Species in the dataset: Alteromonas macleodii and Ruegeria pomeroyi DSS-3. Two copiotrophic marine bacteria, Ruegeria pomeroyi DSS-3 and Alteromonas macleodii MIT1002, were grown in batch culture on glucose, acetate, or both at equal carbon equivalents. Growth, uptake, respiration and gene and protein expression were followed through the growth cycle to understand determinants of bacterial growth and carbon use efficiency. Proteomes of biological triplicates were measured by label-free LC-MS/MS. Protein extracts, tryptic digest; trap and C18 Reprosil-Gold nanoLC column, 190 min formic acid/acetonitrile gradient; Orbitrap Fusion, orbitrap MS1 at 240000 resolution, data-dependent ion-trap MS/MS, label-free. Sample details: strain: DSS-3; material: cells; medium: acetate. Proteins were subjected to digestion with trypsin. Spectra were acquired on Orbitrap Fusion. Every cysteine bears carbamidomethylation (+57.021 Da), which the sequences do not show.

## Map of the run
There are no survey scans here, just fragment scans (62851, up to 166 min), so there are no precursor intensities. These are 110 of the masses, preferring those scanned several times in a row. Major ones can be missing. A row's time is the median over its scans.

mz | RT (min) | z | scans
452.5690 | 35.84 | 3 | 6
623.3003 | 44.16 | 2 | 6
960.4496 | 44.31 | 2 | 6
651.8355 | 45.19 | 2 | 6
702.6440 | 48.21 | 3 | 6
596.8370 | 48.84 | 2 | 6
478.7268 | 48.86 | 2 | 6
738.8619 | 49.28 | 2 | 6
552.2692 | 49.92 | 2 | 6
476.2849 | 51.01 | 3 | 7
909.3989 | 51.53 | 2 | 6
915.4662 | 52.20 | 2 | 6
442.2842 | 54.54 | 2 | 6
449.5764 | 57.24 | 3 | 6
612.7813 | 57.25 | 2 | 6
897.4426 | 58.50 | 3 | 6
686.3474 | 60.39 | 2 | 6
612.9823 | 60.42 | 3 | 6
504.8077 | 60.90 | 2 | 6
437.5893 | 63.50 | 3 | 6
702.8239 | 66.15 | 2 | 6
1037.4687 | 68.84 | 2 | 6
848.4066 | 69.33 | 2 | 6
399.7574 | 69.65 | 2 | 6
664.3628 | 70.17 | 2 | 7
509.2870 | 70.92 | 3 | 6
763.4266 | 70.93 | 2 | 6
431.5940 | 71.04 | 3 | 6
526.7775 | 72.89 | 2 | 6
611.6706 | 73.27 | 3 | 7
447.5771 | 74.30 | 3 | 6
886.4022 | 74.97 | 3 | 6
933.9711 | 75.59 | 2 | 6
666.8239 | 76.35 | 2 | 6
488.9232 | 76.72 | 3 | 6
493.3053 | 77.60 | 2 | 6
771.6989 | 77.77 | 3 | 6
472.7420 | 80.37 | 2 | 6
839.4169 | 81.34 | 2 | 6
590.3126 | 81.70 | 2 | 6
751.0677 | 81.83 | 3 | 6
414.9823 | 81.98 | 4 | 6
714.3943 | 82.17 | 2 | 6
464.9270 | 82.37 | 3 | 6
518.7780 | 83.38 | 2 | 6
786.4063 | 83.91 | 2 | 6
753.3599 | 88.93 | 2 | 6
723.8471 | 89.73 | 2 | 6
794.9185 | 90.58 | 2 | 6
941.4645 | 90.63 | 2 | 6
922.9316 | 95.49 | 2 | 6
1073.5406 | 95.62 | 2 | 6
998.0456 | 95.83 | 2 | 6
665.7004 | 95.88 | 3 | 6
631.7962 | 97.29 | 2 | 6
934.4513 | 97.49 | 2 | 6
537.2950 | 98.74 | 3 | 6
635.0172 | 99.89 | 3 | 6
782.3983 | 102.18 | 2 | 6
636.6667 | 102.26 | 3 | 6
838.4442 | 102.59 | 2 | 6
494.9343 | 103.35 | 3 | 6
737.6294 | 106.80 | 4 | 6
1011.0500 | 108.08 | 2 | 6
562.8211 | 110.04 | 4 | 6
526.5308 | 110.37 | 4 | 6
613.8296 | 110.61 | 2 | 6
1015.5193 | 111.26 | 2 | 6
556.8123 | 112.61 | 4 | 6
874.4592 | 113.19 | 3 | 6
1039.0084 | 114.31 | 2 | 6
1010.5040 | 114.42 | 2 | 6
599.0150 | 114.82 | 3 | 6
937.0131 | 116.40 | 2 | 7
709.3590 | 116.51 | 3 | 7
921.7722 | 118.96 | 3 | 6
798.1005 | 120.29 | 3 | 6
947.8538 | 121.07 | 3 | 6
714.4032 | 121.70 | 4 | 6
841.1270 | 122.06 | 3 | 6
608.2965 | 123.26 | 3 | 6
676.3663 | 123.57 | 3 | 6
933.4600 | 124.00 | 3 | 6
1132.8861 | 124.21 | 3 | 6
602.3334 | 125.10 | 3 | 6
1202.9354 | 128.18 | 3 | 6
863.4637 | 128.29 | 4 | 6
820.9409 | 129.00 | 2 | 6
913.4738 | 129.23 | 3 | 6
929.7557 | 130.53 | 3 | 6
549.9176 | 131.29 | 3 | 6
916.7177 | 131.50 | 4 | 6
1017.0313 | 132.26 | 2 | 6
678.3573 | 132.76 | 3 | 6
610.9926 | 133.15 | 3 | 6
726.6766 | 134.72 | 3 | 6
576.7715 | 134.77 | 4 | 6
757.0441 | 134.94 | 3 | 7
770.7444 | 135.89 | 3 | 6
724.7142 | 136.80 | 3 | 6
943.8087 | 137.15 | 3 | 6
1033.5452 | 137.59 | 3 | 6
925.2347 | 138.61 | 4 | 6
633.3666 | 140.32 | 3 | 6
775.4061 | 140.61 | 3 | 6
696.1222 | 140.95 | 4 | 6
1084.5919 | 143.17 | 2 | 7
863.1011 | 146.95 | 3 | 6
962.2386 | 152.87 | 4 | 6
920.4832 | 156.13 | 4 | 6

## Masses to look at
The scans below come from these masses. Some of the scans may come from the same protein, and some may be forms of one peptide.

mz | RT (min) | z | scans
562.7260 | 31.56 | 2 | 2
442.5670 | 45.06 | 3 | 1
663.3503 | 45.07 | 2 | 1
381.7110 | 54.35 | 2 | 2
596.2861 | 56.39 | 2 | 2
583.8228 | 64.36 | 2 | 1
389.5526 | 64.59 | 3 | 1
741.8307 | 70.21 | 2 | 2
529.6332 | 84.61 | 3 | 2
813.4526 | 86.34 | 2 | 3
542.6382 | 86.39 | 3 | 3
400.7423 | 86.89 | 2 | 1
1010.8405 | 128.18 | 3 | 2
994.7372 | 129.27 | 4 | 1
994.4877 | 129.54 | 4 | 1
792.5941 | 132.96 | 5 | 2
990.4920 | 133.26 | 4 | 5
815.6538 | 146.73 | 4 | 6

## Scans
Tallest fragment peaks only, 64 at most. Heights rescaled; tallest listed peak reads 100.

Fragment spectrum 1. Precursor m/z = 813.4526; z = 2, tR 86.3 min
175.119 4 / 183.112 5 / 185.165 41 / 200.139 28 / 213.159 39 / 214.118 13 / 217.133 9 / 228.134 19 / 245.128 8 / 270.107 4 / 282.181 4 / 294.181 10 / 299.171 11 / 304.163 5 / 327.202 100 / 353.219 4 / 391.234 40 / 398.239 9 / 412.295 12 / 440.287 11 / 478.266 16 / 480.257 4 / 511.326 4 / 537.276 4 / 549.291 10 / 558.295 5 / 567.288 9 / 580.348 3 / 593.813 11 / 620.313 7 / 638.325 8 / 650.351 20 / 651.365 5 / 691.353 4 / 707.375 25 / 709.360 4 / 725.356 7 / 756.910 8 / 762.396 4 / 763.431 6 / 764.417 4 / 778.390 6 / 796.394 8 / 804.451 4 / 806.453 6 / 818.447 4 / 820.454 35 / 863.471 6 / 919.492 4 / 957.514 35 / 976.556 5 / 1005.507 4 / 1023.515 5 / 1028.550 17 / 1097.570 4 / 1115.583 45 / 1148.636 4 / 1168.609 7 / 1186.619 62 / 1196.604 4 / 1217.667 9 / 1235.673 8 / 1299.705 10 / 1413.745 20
Fragment ions: y2 +FK (294.181) | y3 +P (391.234) | y4 +S (478.266) | y6 +TA (650.351) | y7 +L (763.431) | y8 +G (820.454) | y9 +H (957.514) | y10 +A (1028.550) | y11 +S (1115.583) | y11 2+ (558.295) | y12 +A (1186.619) | y12 2+ (593.813) | y13 +I (1299.705) | y14 +N (1413.745) | y14 2+ (707.375) | y15 2+ +V (756.910) | b2 +IV (213.159) | b3 +N (327.202) | b4 +I (440.287) | b5 +A (511.326) | b8 +SAH (806.453) | b9 +G (863.471) | b10 +L (976.556) | b12 +TA (1148.636) | b13 +S (1235.673) | y11-H2O (1097.570) | y11-H2O 2+ (549.291) | y12-H2O (1168.609) | b6-H2O (580.348) | b13-H2O (1217.667) | a2 (185.165) | prec-H2O 2+ (804.451) | int. NI-CO (200.139) | int. VN (214.118) | int. PF-CO (217.133) | int. NI (228.134) | int. PF (245.128) | int. NIA (299.171) | int. VNIA (398.239)
Ranked matches:
* IVNIASAHGLTASPFK [almost certain, 99%]

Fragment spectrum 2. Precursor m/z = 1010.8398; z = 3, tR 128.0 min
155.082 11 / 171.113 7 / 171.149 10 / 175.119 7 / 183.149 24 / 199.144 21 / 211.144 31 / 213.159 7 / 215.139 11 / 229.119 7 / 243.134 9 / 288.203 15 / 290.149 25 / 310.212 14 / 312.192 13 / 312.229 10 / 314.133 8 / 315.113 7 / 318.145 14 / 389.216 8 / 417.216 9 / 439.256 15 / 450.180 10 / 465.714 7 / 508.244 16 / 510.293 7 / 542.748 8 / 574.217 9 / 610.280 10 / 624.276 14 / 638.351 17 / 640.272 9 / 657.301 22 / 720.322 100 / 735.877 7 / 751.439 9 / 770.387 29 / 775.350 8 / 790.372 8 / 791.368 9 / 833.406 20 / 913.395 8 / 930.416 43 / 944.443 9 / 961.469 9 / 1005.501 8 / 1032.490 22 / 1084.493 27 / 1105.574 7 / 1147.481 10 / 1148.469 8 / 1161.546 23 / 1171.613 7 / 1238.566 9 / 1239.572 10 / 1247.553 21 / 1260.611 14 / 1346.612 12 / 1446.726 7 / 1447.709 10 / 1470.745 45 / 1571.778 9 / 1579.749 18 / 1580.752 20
Fragment ions: y4 (508.244) | y6 +PD (720.322) | y7 +I (833.406) | y8 +Q (961.469) | y9 +A (1032.490) | y10 +E (1161.546) | y11 +V (1260.611) | y13 +PL (1470.745) | y13 2+ (735.877) | y14 +T (1571.778) | b2 +PI (211.144) | b3 +T (312.192) | b6 +CNA (657.301) | b7 +I (770.387) | b8 +C (930.416) | b10 +PG (1084.493) | b11 +Y (1247.553) | b12 +V (1346.612) | y8-NH3 (944.443) | b6-NH3 (640.272) | b8-NH3 (913.395) | a2 (183.149) | int. PG (155.082) | int. VL (213.159) | int. IT (215.139) | int. VE (229.119) | int. PLV (310.212) | int. PDT (314.133) | int. CPG (315.113) | int. PGY (318.145) | int. PGYV (417.216) | int. PLVE (439.256) | int. PLVEA (510.293) | int. PDTME (574.217) | int. PLVEAQ (638.351)
Ranked matches:
* PITCNAICPGYVLTPLVEAQIPDTMEK [almost certain, 99%]

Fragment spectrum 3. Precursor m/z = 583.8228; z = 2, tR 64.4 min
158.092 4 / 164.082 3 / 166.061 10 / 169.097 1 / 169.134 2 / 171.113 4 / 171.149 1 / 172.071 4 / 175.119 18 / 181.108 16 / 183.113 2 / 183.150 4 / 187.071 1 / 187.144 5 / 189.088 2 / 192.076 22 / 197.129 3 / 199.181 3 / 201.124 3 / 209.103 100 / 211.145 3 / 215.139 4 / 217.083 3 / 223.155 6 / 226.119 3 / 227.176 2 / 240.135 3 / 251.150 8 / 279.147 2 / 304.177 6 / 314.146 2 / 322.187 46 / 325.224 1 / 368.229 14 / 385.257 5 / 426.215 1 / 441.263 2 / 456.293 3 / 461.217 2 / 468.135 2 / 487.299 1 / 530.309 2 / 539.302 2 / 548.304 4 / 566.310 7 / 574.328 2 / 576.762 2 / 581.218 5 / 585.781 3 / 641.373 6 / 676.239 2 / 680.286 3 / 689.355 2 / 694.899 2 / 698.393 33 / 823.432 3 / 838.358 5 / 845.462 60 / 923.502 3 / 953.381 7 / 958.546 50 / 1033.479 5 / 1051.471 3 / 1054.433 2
Fragment ions: y1 +R (175.119) | y3 +PL (385.257) | y4 +A (456.293) | y7 +GGA (641.373) | y8 +G (698.393) | y9 +F (845.462) | y10 +L (958.546) | y11 2+ +H (548.304) | b2 +AH (209.103) | b3 +L (322.187) | y1-NH3 (158.092) | y3-NH3 (368.229) | b3-H2O (304.177) | a2 (181.108) | int. AP (169.097) | int. GGG (172.071) | int. PL-CO (183.150) | int. PL (211.145) | int. HL-CO (223.155) | int. AAP (240.135) | int. HL (251.150)
Ranked matches:
* AHLFGGGAAPLR [almost certain, 99%]

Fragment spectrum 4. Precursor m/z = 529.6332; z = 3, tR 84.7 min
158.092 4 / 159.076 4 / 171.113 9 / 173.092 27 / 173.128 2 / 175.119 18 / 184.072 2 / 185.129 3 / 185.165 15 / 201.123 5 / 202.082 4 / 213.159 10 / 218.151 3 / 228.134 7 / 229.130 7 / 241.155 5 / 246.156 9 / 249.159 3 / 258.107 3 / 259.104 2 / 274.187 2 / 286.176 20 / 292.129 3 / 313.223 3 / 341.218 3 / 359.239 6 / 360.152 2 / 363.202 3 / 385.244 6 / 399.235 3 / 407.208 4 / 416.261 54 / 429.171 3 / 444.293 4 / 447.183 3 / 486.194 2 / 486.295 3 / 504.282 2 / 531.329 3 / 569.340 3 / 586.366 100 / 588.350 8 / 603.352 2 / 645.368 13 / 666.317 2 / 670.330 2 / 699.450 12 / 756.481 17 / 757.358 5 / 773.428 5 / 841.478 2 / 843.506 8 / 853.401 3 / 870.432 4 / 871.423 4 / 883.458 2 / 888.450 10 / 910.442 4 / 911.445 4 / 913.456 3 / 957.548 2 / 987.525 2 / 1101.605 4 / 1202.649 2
Fragment ions: y1 +R (175.119) | y2 +A (246.156) | y3 +I (359.239) | y4 +G (416.261) | y6 +GL (586.366) | y7 +I (699.450) | y9 +SG (843.506) | y10 +N (957.548) | y12 +GS (1101.605) | y13 +T (1202.649) | b2 +TA (173.092) | b3 +I (286.176) | b4 +V (385.244) | b5 +T (486.295) | y1-NH3 (158.092) | y2-NH3 (229.130) | y4-NH3 (399.235) | y6-NH3 (569.340) | b10-H2O (870.432) | b10-NH3 (871.423) | int. TG (159.076) | int. GI (171.113) | int. VT-CO (173.128) | int. SN-H2O (184.072) | int. AI (185.129) | int. VT (201.123) | int. SN (202.082) | int. GIG (228.134) | int. GSN (259.104) | int. GIGL (341.218) | int. TGSN (360.152)
Ranked matches:
* TAIVTGSNSGIGLGIAR [almost certain, 99%]
Likely also present: LVVAGYVDQGGSGIVR, charge 3, m/z 530.63; its peaks: b2 (213.159) | y2 (274.187) | y4 (444.293) | y6 (588.350) | b6 (603.352) | y7 (645.368) | y8 (773.428) | y9 (888.450) | y10 (987.525)

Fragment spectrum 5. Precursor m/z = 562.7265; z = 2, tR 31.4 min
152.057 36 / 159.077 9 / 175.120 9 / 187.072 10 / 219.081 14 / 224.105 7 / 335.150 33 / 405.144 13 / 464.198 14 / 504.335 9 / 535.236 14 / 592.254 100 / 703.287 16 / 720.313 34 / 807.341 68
Fragment ions: y1 +R (175.120) | y2 +C (335.150) | y3 +E (464.198) | y4 +A (535.236) | y5 +G (592.254) | y6 +Q (720.313) | y7 +S (807.341) | b2 +AD (187.072) | b4 +MS (405.144) | y6-NH3 (703.287) | a2 (159.077) | int. MS (219.081)
Ranked matches:
* ADMSQGAECR [almost certain, 99%]

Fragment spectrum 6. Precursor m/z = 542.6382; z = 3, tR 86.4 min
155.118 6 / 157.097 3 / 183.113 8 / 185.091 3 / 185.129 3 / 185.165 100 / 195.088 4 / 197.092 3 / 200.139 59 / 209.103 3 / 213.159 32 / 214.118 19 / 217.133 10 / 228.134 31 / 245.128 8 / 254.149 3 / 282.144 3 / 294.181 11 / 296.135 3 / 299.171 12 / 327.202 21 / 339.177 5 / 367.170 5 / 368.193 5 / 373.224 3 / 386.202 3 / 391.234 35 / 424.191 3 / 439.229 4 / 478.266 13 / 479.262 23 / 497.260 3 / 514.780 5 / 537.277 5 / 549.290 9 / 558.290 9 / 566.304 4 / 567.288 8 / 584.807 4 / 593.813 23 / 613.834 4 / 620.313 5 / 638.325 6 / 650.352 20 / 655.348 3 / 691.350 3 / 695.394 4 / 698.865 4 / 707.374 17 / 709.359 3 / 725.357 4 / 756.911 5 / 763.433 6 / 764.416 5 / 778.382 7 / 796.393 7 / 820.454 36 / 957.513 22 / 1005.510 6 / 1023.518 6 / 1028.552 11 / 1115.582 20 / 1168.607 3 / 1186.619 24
Same neutral mass as scan 1, in a different charge state and at about the same time. Shared peaks include that scan's y9, y10, y11, y11 2+, y12, y12 2+, y14 2+ and y15 2+.
Fragment ions: y2 +FK (294.181) | y3 +P (391.234) | y4 +S (478.266) | y6 +TA (650.352) | y7 +L (763.433) | y8 +G (820.454) | y9 +H (957.513) | y9 2+ (479.262) | y10 +A (1028.552) | y10 2+ (514.780) | y11 +S (1115.582) | y11 2+ (558.290) | y12 +A (1186.619) | y12 2+ (593.813) | y14 2+ +NI (707.374) | y15 2+ +V (756.911) | b2 +IV (213.159) | b3 +N (327.202) | y3-H2O (373.224) | y11-H2O 2+ (549.290) | y12-H2O (1168.607) | y12-H2O 2+ (584.807) | y14-NH3 2+ (698.865) | a2 (185.165) | int. SP-CO (157.097) | int. SP (185.091) | int. IA (185.129) | int. HG (195.088) | int. NI-CO (200.139) | int. AH (209.103) | int. VN (214.118) | int. PF-CO (217.133) | int. NI (228.134) | int. PF (245.128) | int. SAH (296.135) | int. NIA (299.171) | int. ASAH (367.170) | int. NIAS (386.202)
Ranked matches:
* IVNIASAHGLTASPFK [almost certain, 99%]

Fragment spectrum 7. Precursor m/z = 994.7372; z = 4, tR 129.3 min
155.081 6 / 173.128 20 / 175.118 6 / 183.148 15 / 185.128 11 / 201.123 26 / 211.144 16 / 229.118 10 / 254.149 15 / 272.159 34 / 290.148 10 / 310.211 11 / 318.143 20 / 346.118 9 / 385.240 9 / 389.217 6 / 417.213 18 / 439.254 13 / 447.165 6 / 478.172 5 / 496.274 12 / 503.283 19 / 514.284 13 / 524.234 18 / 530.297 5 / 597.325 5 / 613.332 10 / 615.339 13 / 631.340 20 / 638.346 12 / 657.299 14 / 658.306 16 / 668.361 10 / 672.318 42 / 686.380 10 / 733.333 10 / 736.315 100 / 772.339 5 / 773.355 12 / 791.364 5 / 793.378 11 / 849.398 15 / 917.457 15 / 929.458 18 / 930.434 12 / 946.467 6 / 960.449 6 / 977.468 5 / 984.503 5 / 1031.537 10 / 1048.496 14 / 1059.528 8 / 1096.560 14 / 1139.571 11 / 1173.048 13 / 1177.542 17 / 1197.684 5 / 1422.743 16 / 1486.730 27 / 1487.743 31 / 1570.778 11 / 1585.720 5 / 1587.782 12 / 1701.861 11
Fragment ions: y4 (524.234) | y6 +PD (736.315) | y7 +I (849.398) | y8 +Q (977.468) | y9 +A (1048.496) | y10 +E (1177.542) | y13 +PLV (1486.730) | y14 +T (1587.782) | b2 +TV (201.123) | b3 +A (272.159) | b4 +L (385.240) | b5 +E (514.284) | b6 +T (615.339) | b7 +A (686.380) | b9 +QD (929.458) | y6-CH4SO (672.318) | y8-NH3 (960.449) | y9-CH4SO (984.503) | y13-CH4SO (1422.743) | y14-NH3 (1570.778) | b3-H2O (254.149) | b5-H2O (496.274) | b6-H2O (597.325) | b7-H2O (668.361) | a2 (173.128) | int. PG (155.081) | int. PI-CO (183.148) | int. AL (185.128) | int. PI (211.144) | int. VE (229.118) | int. PLV (310.211) | int. PGY (318.143) | int. CNA (346.118) | int. PGYV (417.213) | int. PLVE (439.254) | int. TCNA (447.165) | int. CPGY (478.172) | int. PGYVL (530.297) | int. PGYVLT (631.340) | int. PLVEAQ (638.346) | int. PITCNA (657.299) | int. PITCNA isotope (658.306) | y13 isotope (1487.743)
Ranked matches:
* TVALETAQDPITCNAICPGYVLTPLVEAQIPDTM[Oxidation]EK via the M+1 peak [more likely than not, 65%]
* TVALETAQDPITCN[Deamidated]AICPGYVLTPLVEAQIPDTM[Oxidation]EK [less likely, 20%]

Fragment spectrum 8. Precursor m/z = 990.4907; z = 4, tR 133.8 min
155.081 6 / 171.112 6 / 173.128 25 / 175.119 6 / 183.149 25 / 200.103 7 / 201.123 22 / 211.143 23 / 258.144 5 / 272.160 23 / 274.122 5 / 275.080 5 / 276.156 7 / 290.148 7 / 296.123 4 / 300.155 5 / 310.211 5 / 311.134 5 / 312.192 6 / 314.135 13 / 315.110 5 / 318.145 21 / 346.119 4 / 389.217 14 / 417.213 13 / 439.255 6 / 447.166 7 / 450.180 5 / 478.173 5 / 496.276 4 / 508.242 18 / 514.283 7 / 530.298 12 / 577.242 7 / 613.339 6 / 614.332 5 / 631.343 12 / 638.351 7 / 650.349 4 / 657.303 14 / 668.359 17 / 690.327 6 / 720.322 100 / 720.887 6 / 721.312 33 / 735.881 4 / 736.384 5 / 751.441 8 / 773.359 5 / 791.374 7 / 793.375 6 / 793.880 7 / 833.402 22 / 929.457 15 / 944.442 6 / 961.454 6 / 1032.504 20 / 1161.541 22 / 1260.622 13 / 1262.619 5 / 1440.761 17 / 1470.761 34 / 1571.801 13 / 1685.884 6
Compared with scan 2, this peptide measures about 928.44 Da heavier. Recurring here: scan 2's y7, y8, y9, y10, y11, y13, y13 2+ and y14.
Fragment ions: y2 +EK (276.156) | y4 +TM (508.242) | y6 +PD (720.322) | y7 +I (833.402) | y7 2+ (417.213) | y8 +Q (961.454) | y9 +A (1032.504) | y10 +E (1161.541) | y11 +V (1260.622) | y13 +PL (1470.761) | y13 2+ (735.881) | y14 +T (1571.801) | b2 +TV (201.123) | b3 +A (272.160) | b5 +LE (514.283) | b9 (929.457) | y2-H2O (258.144) | y8-NH3 (944.442) | b5-H2O (496.276) | b7-H2O (668.359) | a2 (173.128) | int. PG (155.081) | int. VA (171.112) | int. PI-CO (183.149) | int. AQ (200.103) | int. PI (211.143) | int. IC (274.122) | int. CN (275.080) | int. PDT-H2O (296.123) | int. VEA (300.155) | int. PLV (310.211) | int. PIT (312.192) | int. PDT (314.135) | int. CPG (315.110) | int. PGY (318.145) | int. CNA (346.119) | int. PLVE (439.255) | int. TCNA (447.166) | int. CPGY (478.173) | int. PGYVL (530.298) | int. PGYVLT (631.343) | int. PLVEAQ (638.351) | int. PITCNA (657.303) | y13 2+ isotope (736.384)
Ranked matches:
* TVALETAQDPITCNAICPGYVLTPLVEAQIPDTMEK [highly likely, 90%]

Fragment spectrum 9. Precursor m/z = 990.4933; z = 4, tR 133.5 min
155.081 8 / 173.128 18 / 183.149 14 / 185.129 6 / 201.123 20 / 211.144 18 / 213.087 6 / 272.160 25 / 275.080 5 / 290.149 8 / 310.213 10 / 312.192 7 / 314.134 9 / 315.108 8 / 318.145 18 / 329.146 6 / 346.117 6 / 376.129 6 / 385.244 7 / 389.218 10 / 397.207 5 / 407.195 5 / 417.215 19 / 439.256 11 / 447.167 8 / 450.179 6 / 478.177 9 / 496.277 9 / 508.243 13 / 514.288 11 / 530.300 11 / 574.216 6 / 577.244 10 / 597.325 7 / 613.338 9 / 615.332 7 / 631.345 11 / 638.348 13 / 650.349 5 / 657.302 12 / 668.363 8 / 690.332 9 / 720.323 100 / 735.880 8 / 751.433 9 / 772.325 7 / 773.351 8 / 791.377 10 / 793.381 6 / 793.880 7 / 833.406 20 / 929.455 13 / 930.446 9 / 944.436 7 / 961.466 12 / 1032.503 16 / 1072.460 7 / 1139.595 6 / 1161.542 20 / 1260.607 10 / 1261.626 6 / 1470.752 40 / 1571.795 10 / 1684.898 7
Same precursor as scan 8 and at about the same time. The peaks in common include that scan's y7, y8, y9, y10, y11, y13, y13 2+ and y14.
Fragment ions: y3 +MEK (407.195) | y4 +T (508.243) | y6 +PD (720.323) | y7 +I (833.406) | y8 +Q (961.466) | y9 +A (1032.503) | y10 +E (1161.542) | y11 +V (1260.607) | y13 +PL (1470.752) | y13 2+ (735.880) | y14 +T (1571.795) | b2 +TV (201.123) | b3 +A (272.160) | b4 +L (385.244) | b5 +E (514.288) | b6 +T (615.332) | b9 +AQD (929.455) | b11 +PI (1139.595) | y8-NH3 (944.436) | b5-H2O (496.277) | b6-H2O (597.325) | b7-H2O (668.363) | a2 (173.128) | int. PG (155.081) | int. PI-CO (183.149) | int. AL (185.129) | int. PI (211.144) | int. DP (213.087) | int. CN (275.080) | int. PLV (310.213) | int. PIT (312.192) | int. PDT (314.134) | int. PGY (318.145) | int. EAQ (329.146) | int. CNA (346.117) | int. TCN (376.129) | int. PGYV (417.215) | int. PLVE (439.256) | int. TCNA (447.167) | int. CPGY (478.177) | int. PGYVL (530.300) | int. PDTME (574.216) | int. PGYVLT (631.345) | int. PLVEAQ (638.348) | int. PITCNA (657.302)
Ranked matches:
* TVALETAQDPITCNAICPGYVLTPLVEAQIPDTMEK [almost certain, 99%]

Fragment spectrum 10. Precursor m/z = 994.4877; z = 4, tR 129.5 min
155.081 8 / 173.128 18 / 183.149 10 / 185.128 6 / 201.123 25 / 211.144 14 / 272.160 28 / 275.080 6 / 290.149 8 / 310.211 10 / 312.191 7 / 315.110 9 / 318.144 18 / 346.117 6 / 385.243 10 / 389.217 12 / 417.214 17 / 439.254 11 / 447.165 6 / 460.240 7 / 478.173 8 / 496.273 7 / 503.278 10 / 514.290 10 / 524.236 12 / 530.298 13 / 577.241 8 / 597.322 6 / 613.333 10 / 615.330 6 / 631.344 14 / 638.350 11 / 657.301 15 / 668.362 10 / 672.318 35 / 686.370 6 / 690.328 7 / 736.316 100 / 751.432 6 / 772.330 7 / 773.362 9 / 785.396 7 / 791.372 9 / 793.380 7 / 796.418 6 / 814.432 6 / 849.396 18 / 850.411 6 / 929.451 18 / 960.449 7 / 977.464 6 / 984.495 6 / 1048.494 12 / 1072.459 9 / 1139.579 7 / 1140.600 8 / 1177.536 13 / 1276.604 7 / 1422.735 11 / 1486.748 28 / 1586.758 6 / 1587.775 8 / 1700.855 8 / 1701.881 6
Relative to scan 9, this peptide measures about 15.98 Da heavier. Shared peaks include scan 9's b2, b3, b4, b5, b6, b9 and b11. Shifted by that mass: that scan's y6 to 736.316, y7 to 849.396, y8 to 977.464, y9 to 1048.494, y10 to 1177.536.
Fragment ions: y4 (524.236) | y6 +PD (736.316) | y7 +I (849.396) | y8 +Q (977.464) | y9 +A (1048.494) | y10 +E (1177.536) | y11 +V (1276.604) | y13 +PL (1486.748) | y14 +T (1587.775) | y15 +L (1700.855) | b2 +TV (201.123) | b3 +A (272.160) | b4 +L (385.243) | b5 +E (514.290) | b6 +T (615.330) | b7 +A (686.370) | b8 +Q (814.432) | b9 +D (929.451) | b11 +PI (1139.579) | y4-CH4SO (460.240) | y6-CH4SO (672.318) | y8-NH3 (960.449) | y9-CH4SO (984.495) | y13-CH4SO (1422.735) | y14-H2O 2+ (785.396) | b5-H2O (496.273) | b6-H2O (597.322) | b7-H2O (668.362) | b8-H2O (796.418) | a2 (173.128) | int. PG (155.081) | int. PI-CO (183.149) | int. AL (185.128) | int. PI (211.144) | int. CN (275.080) | int. PLV (310.211) | int. PIT (312.191) | int. CPG (315.110) | int. PGY (318.144) | int. CNA (346.117) | int. PGYV (417.214) | int. PLVE (439.254) | int. TCNA (447.165) | int. CPGY (478.173) | int. PGYVL (530.298) | int. PGYVLT (631.344) | int. PLVEAQ (638.350) | int. PITCNA (657.301)
Ranked matches:
* TVALETAQDPITCNAICPGYVLTPLVEAQIPDTM[Oxidation]EK [almost certain, 99%]

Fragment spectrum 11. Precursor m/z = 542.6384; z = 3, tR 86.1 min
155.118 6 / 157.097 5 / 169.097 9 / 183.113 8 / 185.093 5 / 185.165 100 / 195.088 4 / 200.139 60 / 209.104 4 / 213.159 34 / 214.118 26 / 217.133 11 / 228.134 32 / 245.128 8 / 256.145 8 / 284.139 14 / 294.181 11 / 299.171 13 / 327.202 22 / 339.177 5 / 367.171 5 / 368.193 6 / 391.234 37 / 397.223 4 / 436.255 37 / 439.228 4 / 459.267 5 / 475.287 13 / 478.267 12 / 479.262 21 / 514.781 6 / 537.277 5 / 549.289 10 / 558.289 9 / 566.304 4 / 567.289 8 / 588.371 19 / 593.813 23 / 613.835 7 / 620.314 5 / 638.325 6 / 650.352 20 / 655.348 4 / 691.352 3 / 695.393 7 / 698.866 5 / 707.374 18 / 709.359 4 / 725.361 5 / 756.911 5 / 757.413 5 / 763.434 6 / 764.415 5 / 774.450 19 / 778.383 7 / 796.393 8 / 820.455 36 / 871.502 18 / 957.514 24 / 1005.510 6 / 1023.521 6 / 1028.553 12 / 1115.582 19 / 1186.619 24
The same precursor as scan 6 and at about the same time. Recurring here: scan 6's y9 2+, y10, y10 2+, y11, y12, y12 2+, y14 2+ and y15 2+.
Fragment ions: y2 +FK (294.181) | y3 +P (391.234) | y4 +S (478.267) | y6 +TA (650.352) | y7 +L (763.434) | y8 +G (820.455) | y9 +H (957.514) | y9 2+ (479.262) | y10 +A (1028.553) | y10 2+ (514.781) | y11 +S (1115.582) | y12 +A (1186.619) | y12 2+ (593.813) | y14 2+ +NI (707.374) | y15 2+ +V (756.911) | b2 +IV (213.159) | b3 +N (327.202) | y11-H2O 2+ (549.289) | y14-NH3 2+ (698.866) | a2 (185.165) | int. SP-CO (157.097) | int. SP (185.093) | int. HG (195.088) | int. NI-CO (200.139) | int. AH (209.104) | int. PF-CO (217.133) | int. NI (228.134) | int. PF (245.128) | int. NIA (299.171) | int. ASAH (367.171) | y15 2+ isotope (757.413)
Ranked matches:
* IVNIASAHGLTASPFK [almost certain, 99%]
Likely also present: AAAPWISQIK, charge 2, m/z 542.81; its peaks: b3 (214.118) | y4 (475.287) | y5 (588.371) | y6 (774.450) | y7 (871.502)

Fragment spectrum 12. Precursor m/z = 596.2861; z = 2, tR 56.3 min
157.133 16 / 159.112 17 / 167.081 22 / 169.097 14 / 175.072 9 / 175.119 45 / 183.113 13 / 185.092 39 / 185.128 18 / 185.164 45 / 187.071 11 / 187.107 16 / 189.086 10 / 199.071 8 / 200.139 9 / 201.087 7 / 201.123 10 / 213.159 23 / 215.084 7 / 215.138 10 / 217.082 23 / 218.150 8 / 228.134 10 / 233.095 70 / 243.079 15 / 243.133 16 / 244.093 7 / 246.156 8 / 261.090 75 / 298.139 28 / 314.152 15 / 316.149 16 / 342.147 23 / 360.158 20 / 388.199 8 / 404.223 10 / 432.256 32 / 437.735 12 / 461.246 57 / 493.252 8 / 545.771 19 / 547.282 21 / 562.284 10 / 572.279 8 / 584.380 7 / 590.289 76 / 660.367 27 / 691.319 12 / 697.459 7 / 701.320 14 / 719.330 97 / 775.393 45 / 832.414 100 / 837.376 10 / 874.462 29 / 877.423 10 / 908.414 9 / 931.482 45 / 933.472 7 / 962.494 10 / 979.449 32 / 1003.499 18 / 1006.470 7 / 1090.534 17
Fragment ions: y1 +R (175.119) | y2 +A (246.156) | y4 +GT (404.223) | y5 +G (461.246) | y6 +E (590.289) | y7 +E (719.330) | y8 +L (832.414) | y9 +V (931.482) | b2 +EM (261.090) | b3 +V (360.158) | y6-H2O (572.279) | y7-H2O (701.320) | b2-H2O (243.079) | b3-H2O (342.147) | a2 (233.095) | int. VL-CO (185.164) | int. EG (187.071) | int. VL (213.159) | int. LE-CO (215.138) | int. LE (243.133) | int. EGG (244.093)
Ranked matches:
* EMVLEEGGTAR [almost certain, 99%]

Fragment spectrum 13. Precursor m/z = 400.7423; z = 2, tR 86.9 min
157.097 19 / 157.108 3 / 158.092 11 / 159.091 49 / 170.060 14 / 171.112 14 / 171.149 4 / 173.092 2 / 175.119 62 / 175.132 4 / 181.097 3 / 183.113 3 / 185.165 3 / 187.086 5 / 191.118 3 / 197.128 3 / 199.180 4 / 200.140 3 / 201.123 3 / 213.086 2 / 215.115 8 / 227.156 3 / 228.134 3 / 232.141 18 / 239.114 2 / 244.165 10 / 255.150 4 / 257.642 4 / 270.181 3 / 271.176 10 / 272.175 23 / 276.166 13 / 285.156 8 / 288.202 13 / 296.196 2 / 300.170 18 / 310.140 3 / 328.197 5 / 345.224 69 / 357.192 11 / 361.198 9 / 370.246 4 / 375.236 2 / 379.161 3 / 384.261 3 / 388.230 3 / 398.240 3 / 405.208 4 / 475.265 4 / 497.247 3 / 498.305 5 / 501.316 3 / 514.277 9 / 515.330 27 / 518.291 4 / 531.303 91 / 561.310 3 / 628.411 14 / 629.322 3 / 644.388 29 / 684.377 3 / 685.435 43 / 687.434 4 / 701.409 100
Fragment ions: y1 +R (175.119) | y2 +G (232.141) | y3 +L (345.224) | y4 +W (531.303) | y5 +L (644.388) | y6 +G (701.409) | b2 +VG (157.097) | b3 +L (270.181) | y1-H2O (157.108) | y1-NH3 (158.092) | y2-NH3 (215.115) | y3-NH3 (328.197) | y4-NH3 (514.277) | y4-NH3 2+ (257.642) | y6-NH3 (684.377) | int. LW-CO (272.175) | int. LW (300.170) | int. GLW (357.192) | W immonium (159.091)
Ranked matches:
* VGLWLGR [almost certain, 99%]
Likely also present: LGLNLIR, charge 2, m/z 399.76; its peaks: b2 (171.112) | y2 (288.202) | b4 (398.240) | y4 (515.330) | y5 (628.411) | y6 (685.435)

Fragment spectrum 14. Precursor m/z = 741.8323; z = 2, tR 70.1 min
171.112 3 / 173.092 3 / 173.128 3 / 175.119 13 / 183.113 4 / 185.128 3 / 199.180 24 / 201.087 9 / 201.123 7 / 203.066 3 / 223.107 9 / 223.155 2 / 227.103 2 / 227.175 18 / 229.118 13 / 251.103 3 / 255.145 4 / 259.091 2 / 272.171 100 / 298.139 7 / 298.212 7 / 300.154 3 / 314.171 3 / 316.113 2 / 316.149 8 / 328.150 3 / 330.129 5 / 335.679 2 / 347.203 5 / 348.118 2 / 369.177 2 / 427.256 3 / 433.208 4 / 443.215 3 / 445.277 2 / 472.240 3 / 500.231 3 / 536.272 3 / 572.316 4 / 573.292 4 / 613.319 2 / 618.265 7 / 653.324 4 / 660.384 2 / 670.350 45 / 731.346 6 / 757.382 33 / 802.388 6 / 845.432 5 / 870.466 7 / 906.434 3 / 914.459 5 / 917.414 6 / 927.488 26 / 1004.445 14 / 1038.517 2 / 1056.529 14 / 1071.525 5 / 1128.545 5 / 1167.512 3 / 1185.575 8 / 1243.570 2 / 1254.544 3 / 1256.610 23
Fragment ions: y1 +R (175.119) | y2 +P (272.171) | y5 +CAD (618.265) | y6 +L (731.346) | y7 +A (802.388) | y8 +D (917.414) | y9 +S (1004.445) | y10 +Y (1167.512) | y11 +S (1254.544) | b2 +LD (229.118) | b3 +S (316.149) | y2-NH3 (255.145) | b3-H2O (298.139) | a2 (201.123) | int. DAL (300.154)
Ranked matches:
* LDSYSDALCADPR [more likely than not, 65%]
* LDSYSDAICADPR [less likely, 35%]
Likely also present: IIAEEGLSPPEATR, charge 2, m/z 741.89; its peaks: b2 (227.175) | b3 (298.212) | y3 (347.203) | b4 (427.256) | b6 (613.319) | y6 (670.350) | y7 (757.382) | y8 (870.466) | y9 (927.488) | y10 (1056.529) | y11 (1185.575) | y12 (1256.610)

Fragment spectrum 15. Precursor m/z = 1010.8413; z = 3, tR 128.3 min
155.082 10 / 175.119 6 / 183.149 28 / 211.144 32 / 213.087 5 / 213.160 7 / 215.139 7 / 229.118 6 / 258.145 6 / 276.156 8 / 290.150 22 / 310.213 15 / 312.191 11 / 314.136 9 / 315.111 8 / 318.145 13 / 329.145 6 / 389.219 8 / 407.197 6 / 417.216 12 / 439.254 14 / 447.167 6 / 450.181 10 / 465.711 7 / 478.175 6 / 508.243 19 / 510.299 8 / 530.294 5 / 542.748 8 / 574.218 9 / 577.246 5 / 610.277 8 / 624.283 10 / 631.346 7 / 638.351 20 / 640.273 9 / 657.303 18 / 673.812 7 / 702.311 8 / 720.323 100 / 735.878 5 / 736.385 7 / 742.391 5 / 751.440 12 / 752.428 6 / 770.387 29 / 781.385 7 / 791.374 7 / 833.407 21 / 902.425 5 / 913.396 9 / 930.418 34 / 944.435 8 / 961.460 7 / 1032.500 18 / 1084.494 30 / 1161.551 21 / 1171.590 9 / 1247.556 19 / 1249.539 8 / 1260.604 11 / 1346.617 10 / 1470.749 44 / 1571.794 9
The same precursor as scan 2 and at about the same time. Shared peaks include scan 2's y7, y8, y9, y10, y11, y13, y13 2+ and y14.
Fragment ions: y2 +EK (276.156) | y3 +M (407.197) | y4 +T (508.243) | y6 +PD (720.323) | y7 +I (833.407) | y8 +Q (961.460) | y9 +A (1032.500) | y10 +E (1161.551) | y11 +V (1260.604) | y13 +PL (1470.749) | y13 2+ (735.878) | y14 +T (1571.794) | b2 +PI (211.144) | b3 +T (312.191) | b6 +CNA (657.303) | b7 +I (770.387) | b8 +C (930.418) | b10 +PG (1084.494) | b11 +Y (1247.556) | b12 +V (1346.617) | y2-H2O (258.145) | y6-H2O (702.311) | y8-NH3 (944.435) | b6-NH3 (640.273) | b8-NH3 (913.396) | a2 (183.149) | a7 (742.391) | a8 (902.425) | int. PG (155.082) | int. PD (213.087) | int. VL (213.160) | int. IT (215.139) | int. VE (229.118) | int. PLV (310.213) | int. PDT (314.136) | int. CPG (315.111) | int. PGY (318.145) | int. EAQ (329.145) | int. PGYV (417.216) | int. PLVE (439.254) | int. TCNA (447.167) | int. CPGY (478.175) | int. PGYVL (530.294) | int. PDTME (574.218) | int. PGYVLT (631.346) | int. PLVEAQ (638.351) | y13 2+ isotope (736.385)
Ranked matches:
* PITCNAICPGYVLTPLVEAQIPDTMEK [almost certain, 99%]

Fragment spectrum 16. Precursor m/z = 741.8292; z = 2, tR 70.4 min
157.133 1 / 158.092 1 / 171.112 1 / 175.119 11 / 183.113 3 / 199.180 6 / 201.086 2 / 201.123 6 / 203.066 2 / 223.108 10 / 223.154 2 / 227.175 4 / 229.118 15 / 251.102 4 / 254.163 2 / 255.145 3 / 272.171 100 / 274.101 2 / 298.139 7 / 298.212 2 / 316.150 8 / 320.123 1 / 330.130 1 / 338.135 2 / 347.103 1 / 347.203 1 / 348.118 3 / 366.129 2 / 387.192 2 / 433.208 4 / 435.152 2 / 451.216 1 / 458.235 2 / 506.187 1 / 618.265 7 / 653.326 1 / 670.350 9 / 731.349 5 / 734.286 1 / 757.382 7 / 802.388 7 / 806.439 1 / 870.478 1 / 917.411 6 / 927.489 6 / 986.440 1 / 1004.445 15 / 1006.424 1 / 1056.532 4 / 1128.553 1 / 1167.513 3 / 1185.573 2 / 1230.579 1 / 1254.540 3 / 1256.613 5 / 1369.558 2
Fragment ions: y1 +R (175.119) | y2 +P (272.171) | y4 +AD (458.235) | y5 +C (618.265) | y6 +L (731.349) | y7 +A (802.388) | y8 +D (917.411) | y9 +S (1004.445) | y10 +Y (1167.513) | y11 +S (1254.540) | y12 +D (1369.558) | b2 +LD (229.118) | b3 +S (316.150) | y1-NH3 (158.092) | y2-H2O (254.163) | y2-NH3 (255.145) | y9-H2O (986.440) | b3-H2O (298.139) | a2 (201.123) | int. DS (203.066) | int. SY-CO (223.108) | int. SY (251.102) | int. SDA (274.101) | int. SYS-H2O (320.123) | int. SYS (338.135) | int. CAD (347.103) | int. DSY-H2O (348.118) | int. DSY (366.129)
Ranked matches:
* LDSYSDALCADPR [more likely than not, 65%]
* LDSYSDAICADPR [less likely, 35%]
Likely also present: IIAEEGLSPPEATR, charge 2, m/z 741.89; its peaks: b2 (227.175) | b3 (298.212) | y3 (347.203) | y6 (670.350) | y7 (757.382) | y9 (927.489) | y10 (1056.532) | y11 (1185.573) | y12 (1256.613)

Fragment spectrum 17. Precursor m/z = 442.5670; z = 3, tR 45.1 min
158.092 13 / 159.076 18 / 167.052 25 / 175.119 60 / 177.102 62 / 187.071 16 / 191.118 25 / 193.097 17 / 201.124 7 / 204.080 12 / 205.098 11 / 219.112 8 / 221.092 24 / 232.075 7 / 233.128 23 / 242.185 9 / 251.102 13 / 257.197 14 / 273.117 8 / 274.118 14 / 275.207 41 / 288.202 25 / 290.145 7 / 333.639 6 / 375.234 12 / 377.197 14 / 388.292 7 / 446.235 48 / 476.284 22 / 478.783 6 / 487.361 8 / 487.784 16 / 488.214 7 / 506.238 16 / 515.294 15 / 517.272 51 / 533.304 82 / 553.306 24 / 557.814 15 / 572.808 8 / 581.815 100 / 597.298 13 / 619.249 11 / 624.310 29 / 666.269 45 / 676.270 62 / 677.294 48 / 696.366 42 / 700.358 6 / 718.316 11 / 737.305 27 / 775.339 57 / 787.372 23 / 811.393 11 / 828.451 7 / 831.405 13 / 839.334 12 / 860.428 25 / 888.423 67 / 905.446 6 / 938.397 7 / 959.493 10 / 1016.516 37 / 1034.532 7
Fragment ions: y2 +KK (275.207) | y3 +I (388.292) | y4 +V (487.361) | y8 2+ (487.784) | y9 2+ +M (553.306) | y10 2+ +G (581.815) | b2 +YG (221.092) | b7 (839.334) | b8 +V (938.397) | y2-H2O (257.197) | y8-H2O 2+ (478.783) | y10-H2O 2+ (572.808) | a2 (193.097)
Ranked matches:
* YGMSREDVIKK [almost certain, 99%]
Likely also present: ADYGTSLR, charge 2, m/z 441.72; its peaks: y1 (175.119) | b2 (187.071) | y2 (288.202) | y3 (375.234) | y4 (476.284) | y5 (533.304) | y6 (696.366) | y7 (811.393)

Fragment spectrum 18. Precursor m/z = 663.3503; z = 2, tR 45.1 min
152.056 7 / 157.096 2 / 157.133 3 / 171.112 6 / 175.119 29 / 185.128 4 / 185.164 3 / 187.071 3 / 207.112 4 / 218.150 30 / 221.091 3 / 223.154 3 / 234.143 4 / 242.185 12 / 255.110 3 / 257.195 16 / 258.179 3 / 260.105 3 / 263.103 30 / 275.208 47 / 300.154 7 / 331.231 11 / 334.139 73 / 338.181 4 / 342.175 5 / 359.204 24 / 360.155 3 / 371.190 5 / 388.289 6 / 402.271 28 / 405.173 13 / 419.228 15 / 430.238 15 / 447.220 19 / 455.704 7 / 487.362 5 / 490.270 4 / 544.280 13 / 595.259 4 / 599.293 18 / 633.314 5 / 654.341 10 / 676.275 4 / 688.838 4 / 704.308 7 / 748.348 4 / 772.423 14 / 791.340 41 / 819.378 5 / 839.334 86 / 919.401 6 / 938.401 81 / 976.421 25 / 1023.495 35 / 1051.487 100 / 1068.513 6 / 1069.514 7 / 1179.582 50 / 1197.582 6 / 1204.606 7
Same neutral mass as scan 17, in a different charge state and at about the same time. Shared peaks include scan 17's b2, b7, b8, y2, y3 and y4.
Fragment ions: y2 +KK (275.208) | y3 +I (388.289) | y4 +V (487.362) | b2 +YG (221.091) | b5 +MSR (595.259) | b7 +ED (839.334) | b8 +V (938.401) | b9 +I (1051.487) | b10 +K (1179.582) | y2-H2O (257.195) | y2-NH3 (258.179) | a9 (1023.495) | prec-H2O 2+ (654.341)
Ranked matches:
* YGMSREDVIKK [almost certain, 99%]
Likely also present: GVLHM[Oxidation]MNNTGQSCNAPSR, charge 3, m/z 663.96; its peaks: b2 (157.096) | y1 (175.119) | y3 (359.204) | y4 (430.238) | y5 (544.280) | y7 (791.340) | y8 (919.401) | y9 (976.421)

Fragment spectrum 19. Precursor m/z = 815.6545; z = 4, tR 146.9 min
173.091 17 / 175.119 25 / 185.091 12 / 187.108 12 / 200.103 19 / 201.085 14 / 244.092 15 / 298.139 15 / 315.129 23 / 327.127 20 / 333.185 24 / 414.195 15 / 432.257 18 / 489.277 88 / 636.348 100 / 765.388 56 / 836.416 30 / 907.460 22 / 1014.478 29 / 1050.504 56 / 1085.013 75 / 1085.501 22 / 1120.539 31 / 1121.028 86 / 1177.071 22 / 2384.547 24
Fragment ions: y1 +R (175.119) | y3 +SA (333.185) | y4 +V (432.257) | y5 +G (489.277) | y6 +F (636.348) | y7 +E (765.388) | y8 +A (836.416) | y9 +A (907.460) | b3 +AGA (200.103) | b4 +D (315.129) | b5 +V (414.195) | b21 2+ (1085.013) | b22 2+ +A (1120.539) | b23 2+ +L (1177.071) | int. AE-CO (173.091) | int. VS (187.108) | int. AE (201.085) | int. GAD (244.092)
Ranked matches:
* AGADVVLNSFTDRDEDHALAAALAAEFGVSAR [highly likely, 90%]

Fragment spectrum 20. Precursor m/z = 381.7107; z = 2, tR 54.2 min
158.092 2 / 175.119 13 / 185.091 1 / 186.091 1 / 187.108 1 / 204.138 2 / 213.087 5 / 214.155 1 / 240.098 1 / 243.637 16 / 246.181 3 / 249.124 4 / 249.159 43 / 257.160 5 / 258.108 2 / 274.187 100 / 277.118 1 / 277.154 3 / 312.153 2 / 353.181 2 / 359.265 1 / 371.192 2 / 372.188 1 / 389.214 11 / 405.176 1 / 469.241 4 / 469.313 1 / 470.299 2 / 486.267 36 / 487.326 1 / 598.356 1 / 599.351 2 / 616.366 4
Fragment ions: no assignments
Ranked matches: unknown

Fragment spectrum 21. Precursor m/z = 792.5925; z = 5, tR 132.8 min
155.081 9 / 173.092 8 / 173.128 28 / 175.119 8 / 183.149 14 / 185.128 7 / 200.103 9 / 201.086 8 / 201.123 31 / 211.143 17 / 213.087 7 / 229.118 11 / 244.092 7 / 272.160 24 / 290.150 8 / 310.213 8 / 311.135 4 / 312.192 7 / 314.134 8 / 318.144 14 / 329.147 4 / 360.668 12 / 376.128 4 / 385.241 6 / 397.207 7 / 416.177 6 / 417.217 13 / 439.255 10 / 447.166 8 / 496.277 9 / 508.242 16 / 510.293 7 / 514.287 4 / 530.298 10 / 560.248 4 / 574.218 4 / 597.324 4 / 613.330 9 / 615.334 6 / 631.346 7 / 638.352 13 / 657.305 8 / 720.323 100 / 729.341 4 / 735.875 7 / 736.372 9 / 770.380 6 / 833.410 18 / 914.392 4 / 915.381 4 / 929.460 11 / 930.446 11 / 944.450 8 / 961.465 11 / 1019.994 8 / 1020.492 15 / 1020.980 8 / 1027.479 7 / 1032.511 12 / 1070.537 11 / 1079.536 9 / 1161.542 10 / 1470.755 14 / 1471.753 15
The same neutral mass as scan 8, in a different charge state. Shared peaks include that scan's y4, y6, y7, y8, y9, y10, y13 and y13 2+.
Fragment ions: y4 (508.242) | y6 +PD (720.323) | y6 2+ (360.668) | y7 +I (833.410) | y8 +Q (961.465) | y9 +A (1032.511) | y10 +E (1161.542) | y13 +PLV (1470.755) | y13 2+ (735.875) | b2 +TV (201.123) | b3 +A (272.160) | b4 +L (385.241) | b5 +E (514.287) | b6 +T (615.334) | b9 +AQD (929.460) | y8-NH3 (944.450) | b5-H2O (496.277) | b6-H2O (597.324) | a2 (173.128) | int. PG (155.081) | int. TA (173.092) | int. PI-CO (183.149) | int. AL (185.128) | int. AQ (200.103) | int. EA (201.086) | int. PI (211.143) | int. DP (213.087) | int. VE (229.118) | int. QD (244.092) | int. PLV (310.213) | int. EAQ-H2O (311.135) | int. PIT (312.192) | int. PDT (314.134) | int. PGY (318.144) | int. EAQ (329.147) | int. TCN (376.128) | int. TAQD (416.177) | int. PLVE (439.255) | int. TCNA (447.166) | int. PLVEA (510.293) | int. PGYVL (530.298) | int. PDTME (574.218) | int. PGYVLT (631.346) | int. PLVEAQ (638.352) | int. PITCNA (657.305) | y13 2+ isotope (736.372) | y13 isotope (1471.753)
Ranked matches:
* TVALETAQDPITCNAICPGYVLTPLVEAQIPDTMEK [highly likely, 90%]

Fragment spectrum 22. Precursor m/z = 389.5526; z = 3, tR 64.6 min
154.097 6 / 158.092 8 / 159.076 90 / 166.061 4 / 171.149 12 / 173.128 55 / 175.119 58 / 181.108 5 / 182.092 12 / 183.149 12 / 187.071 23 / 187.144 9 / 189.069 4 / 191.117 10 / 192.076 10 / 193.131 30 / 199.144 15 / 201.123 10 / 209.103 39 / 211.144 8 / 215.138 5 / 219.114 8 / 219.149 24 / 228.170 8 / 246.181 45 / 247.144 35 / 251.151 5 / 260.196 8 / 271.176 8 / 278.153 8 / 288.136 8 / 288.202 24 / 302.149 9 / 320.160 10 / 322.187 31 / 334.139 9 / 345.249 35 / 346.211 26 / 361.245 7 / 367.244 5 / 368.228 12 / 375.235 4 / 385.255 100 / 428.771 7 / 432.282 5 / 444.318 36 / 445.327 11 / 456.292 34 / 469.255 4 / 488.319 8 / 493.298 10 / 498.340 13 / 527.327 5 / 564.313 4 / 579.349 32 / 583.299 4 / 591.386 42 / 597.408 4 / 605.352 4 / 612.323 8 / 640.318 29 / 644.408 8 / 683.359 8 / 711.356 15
The same neutral mass as scan 3, in a different charge state and at about the same time. Shared peaks include scan 3's b2, b3, y1, y3 and y4.
Fragment ions: y1 +R (175.119) | y2 +L (288.202) | y3 +P (385.255) | y3 2+ (193.131) | y4 +A (456.292) | y5 +A (527.327) | b2 +AH (209.103) | b3 +L (322.187) | b4 +F (469.255) | b6 +GG (583.299) | b7 +G (640.318) | b8 +A (711.356) | y1-NH3 (158.092) | y2-NH3 (271.176) | y3-H2O (367.244) | y3-NH3 (368.228) | a2 (181.108) | a7 (612.323) | a8 (683.359)
Ranked matches:
* AHLFGGGAAPLR [almost certain, 99%]
Likely also present: DAFVVVK, charge 2, m/z 389.23; its peaks: b2 (187.071) | y2 (246.181) | b3 (334.139) | y3 (345.249) | y4 (444.318) | y5 (591.386)

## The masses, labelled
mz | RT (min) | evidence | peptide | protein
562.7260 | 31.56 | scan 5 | ADMSQGAECR | bdh-1
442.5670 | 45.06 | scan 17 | YGMSREDVIKK | bdh-1
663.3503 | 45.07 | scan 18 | YGMSREDVIKK | bdh-1
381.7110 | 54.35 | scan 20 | unassigned | -
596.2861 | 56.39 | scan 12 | EMVLEEGGTAR | MmgE/PrpD family protein (Q5LRN0)
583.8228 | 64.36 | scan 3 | AHLFGGGAAPLR | MmgE/PrpD family protein (Q5LRN0)
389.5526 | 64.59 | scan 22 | AHLFGGGAAPLR | MmgE/PrpD family protein (Q5LRN0)
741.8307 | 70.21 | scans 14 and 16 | LDSYSDALCADPR (I or L uncertain) | MmgE/PrpD family protein (Q5LRN0)
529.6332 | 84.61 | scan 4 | TAIVTGSNSGIGLGIAR | bdh-1
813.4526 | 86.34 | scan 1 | IVNIASAHGLTASPFK | bdh-1
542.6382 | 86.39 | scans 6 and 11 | IVNIASAHGLTASPFK | bdh-1
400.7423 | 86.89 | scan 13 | VGLWLGR | MmgE/PrpD family protein (Q5LRN0)
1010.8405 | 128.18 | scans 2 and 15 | PITCNAICPGYVLTPLVEAQIPDTMEK | bdh-1
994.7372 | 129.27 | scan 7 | TVALETAQDPITCNAICPGYVLTPLVEAQIPDTM[Oxidation]EK via the M+1 peak (uncertain) | bdh-1
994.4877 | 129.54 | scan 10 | TVALETAQDPITCNAICPGYVLTPLVEAQIPDTM[Oxidation]EK | bdh-1
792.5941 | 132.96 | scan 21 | TVALETAQDPITCNAICPGYVLTPLVEAQIPDTMEK | bdh-1
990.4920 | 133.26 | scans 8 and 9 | TVALETAQDPITCNAICPGYVLTPLVEAQIPDTMEK | bdh-1
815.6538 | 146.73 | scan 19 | AGADVVLNSFTDRDEDHALAAALAAEFGVSAR | bdh-1

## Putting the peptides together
- Scans 1, 2, 4, 5, 6, 7, 8, 9, 10, 11, 15, 17, 18, 19 and 21: 7 peptides of D-beta-hydroxybutyrate dehydrogenase (bdh-1, Q5LRR0). These scans cover residues 7-23, 28-59, 63-72, 134-149 and 165-211 of its 257 residues.
- Scans 3, 12, 13, 14, 16 and 22: 4 peptides of MmgE/PrpD family protein (SPO2095, Q5LRN0). These scans cover residues 51-73, 135-141 and 331-343 of its 431 residues.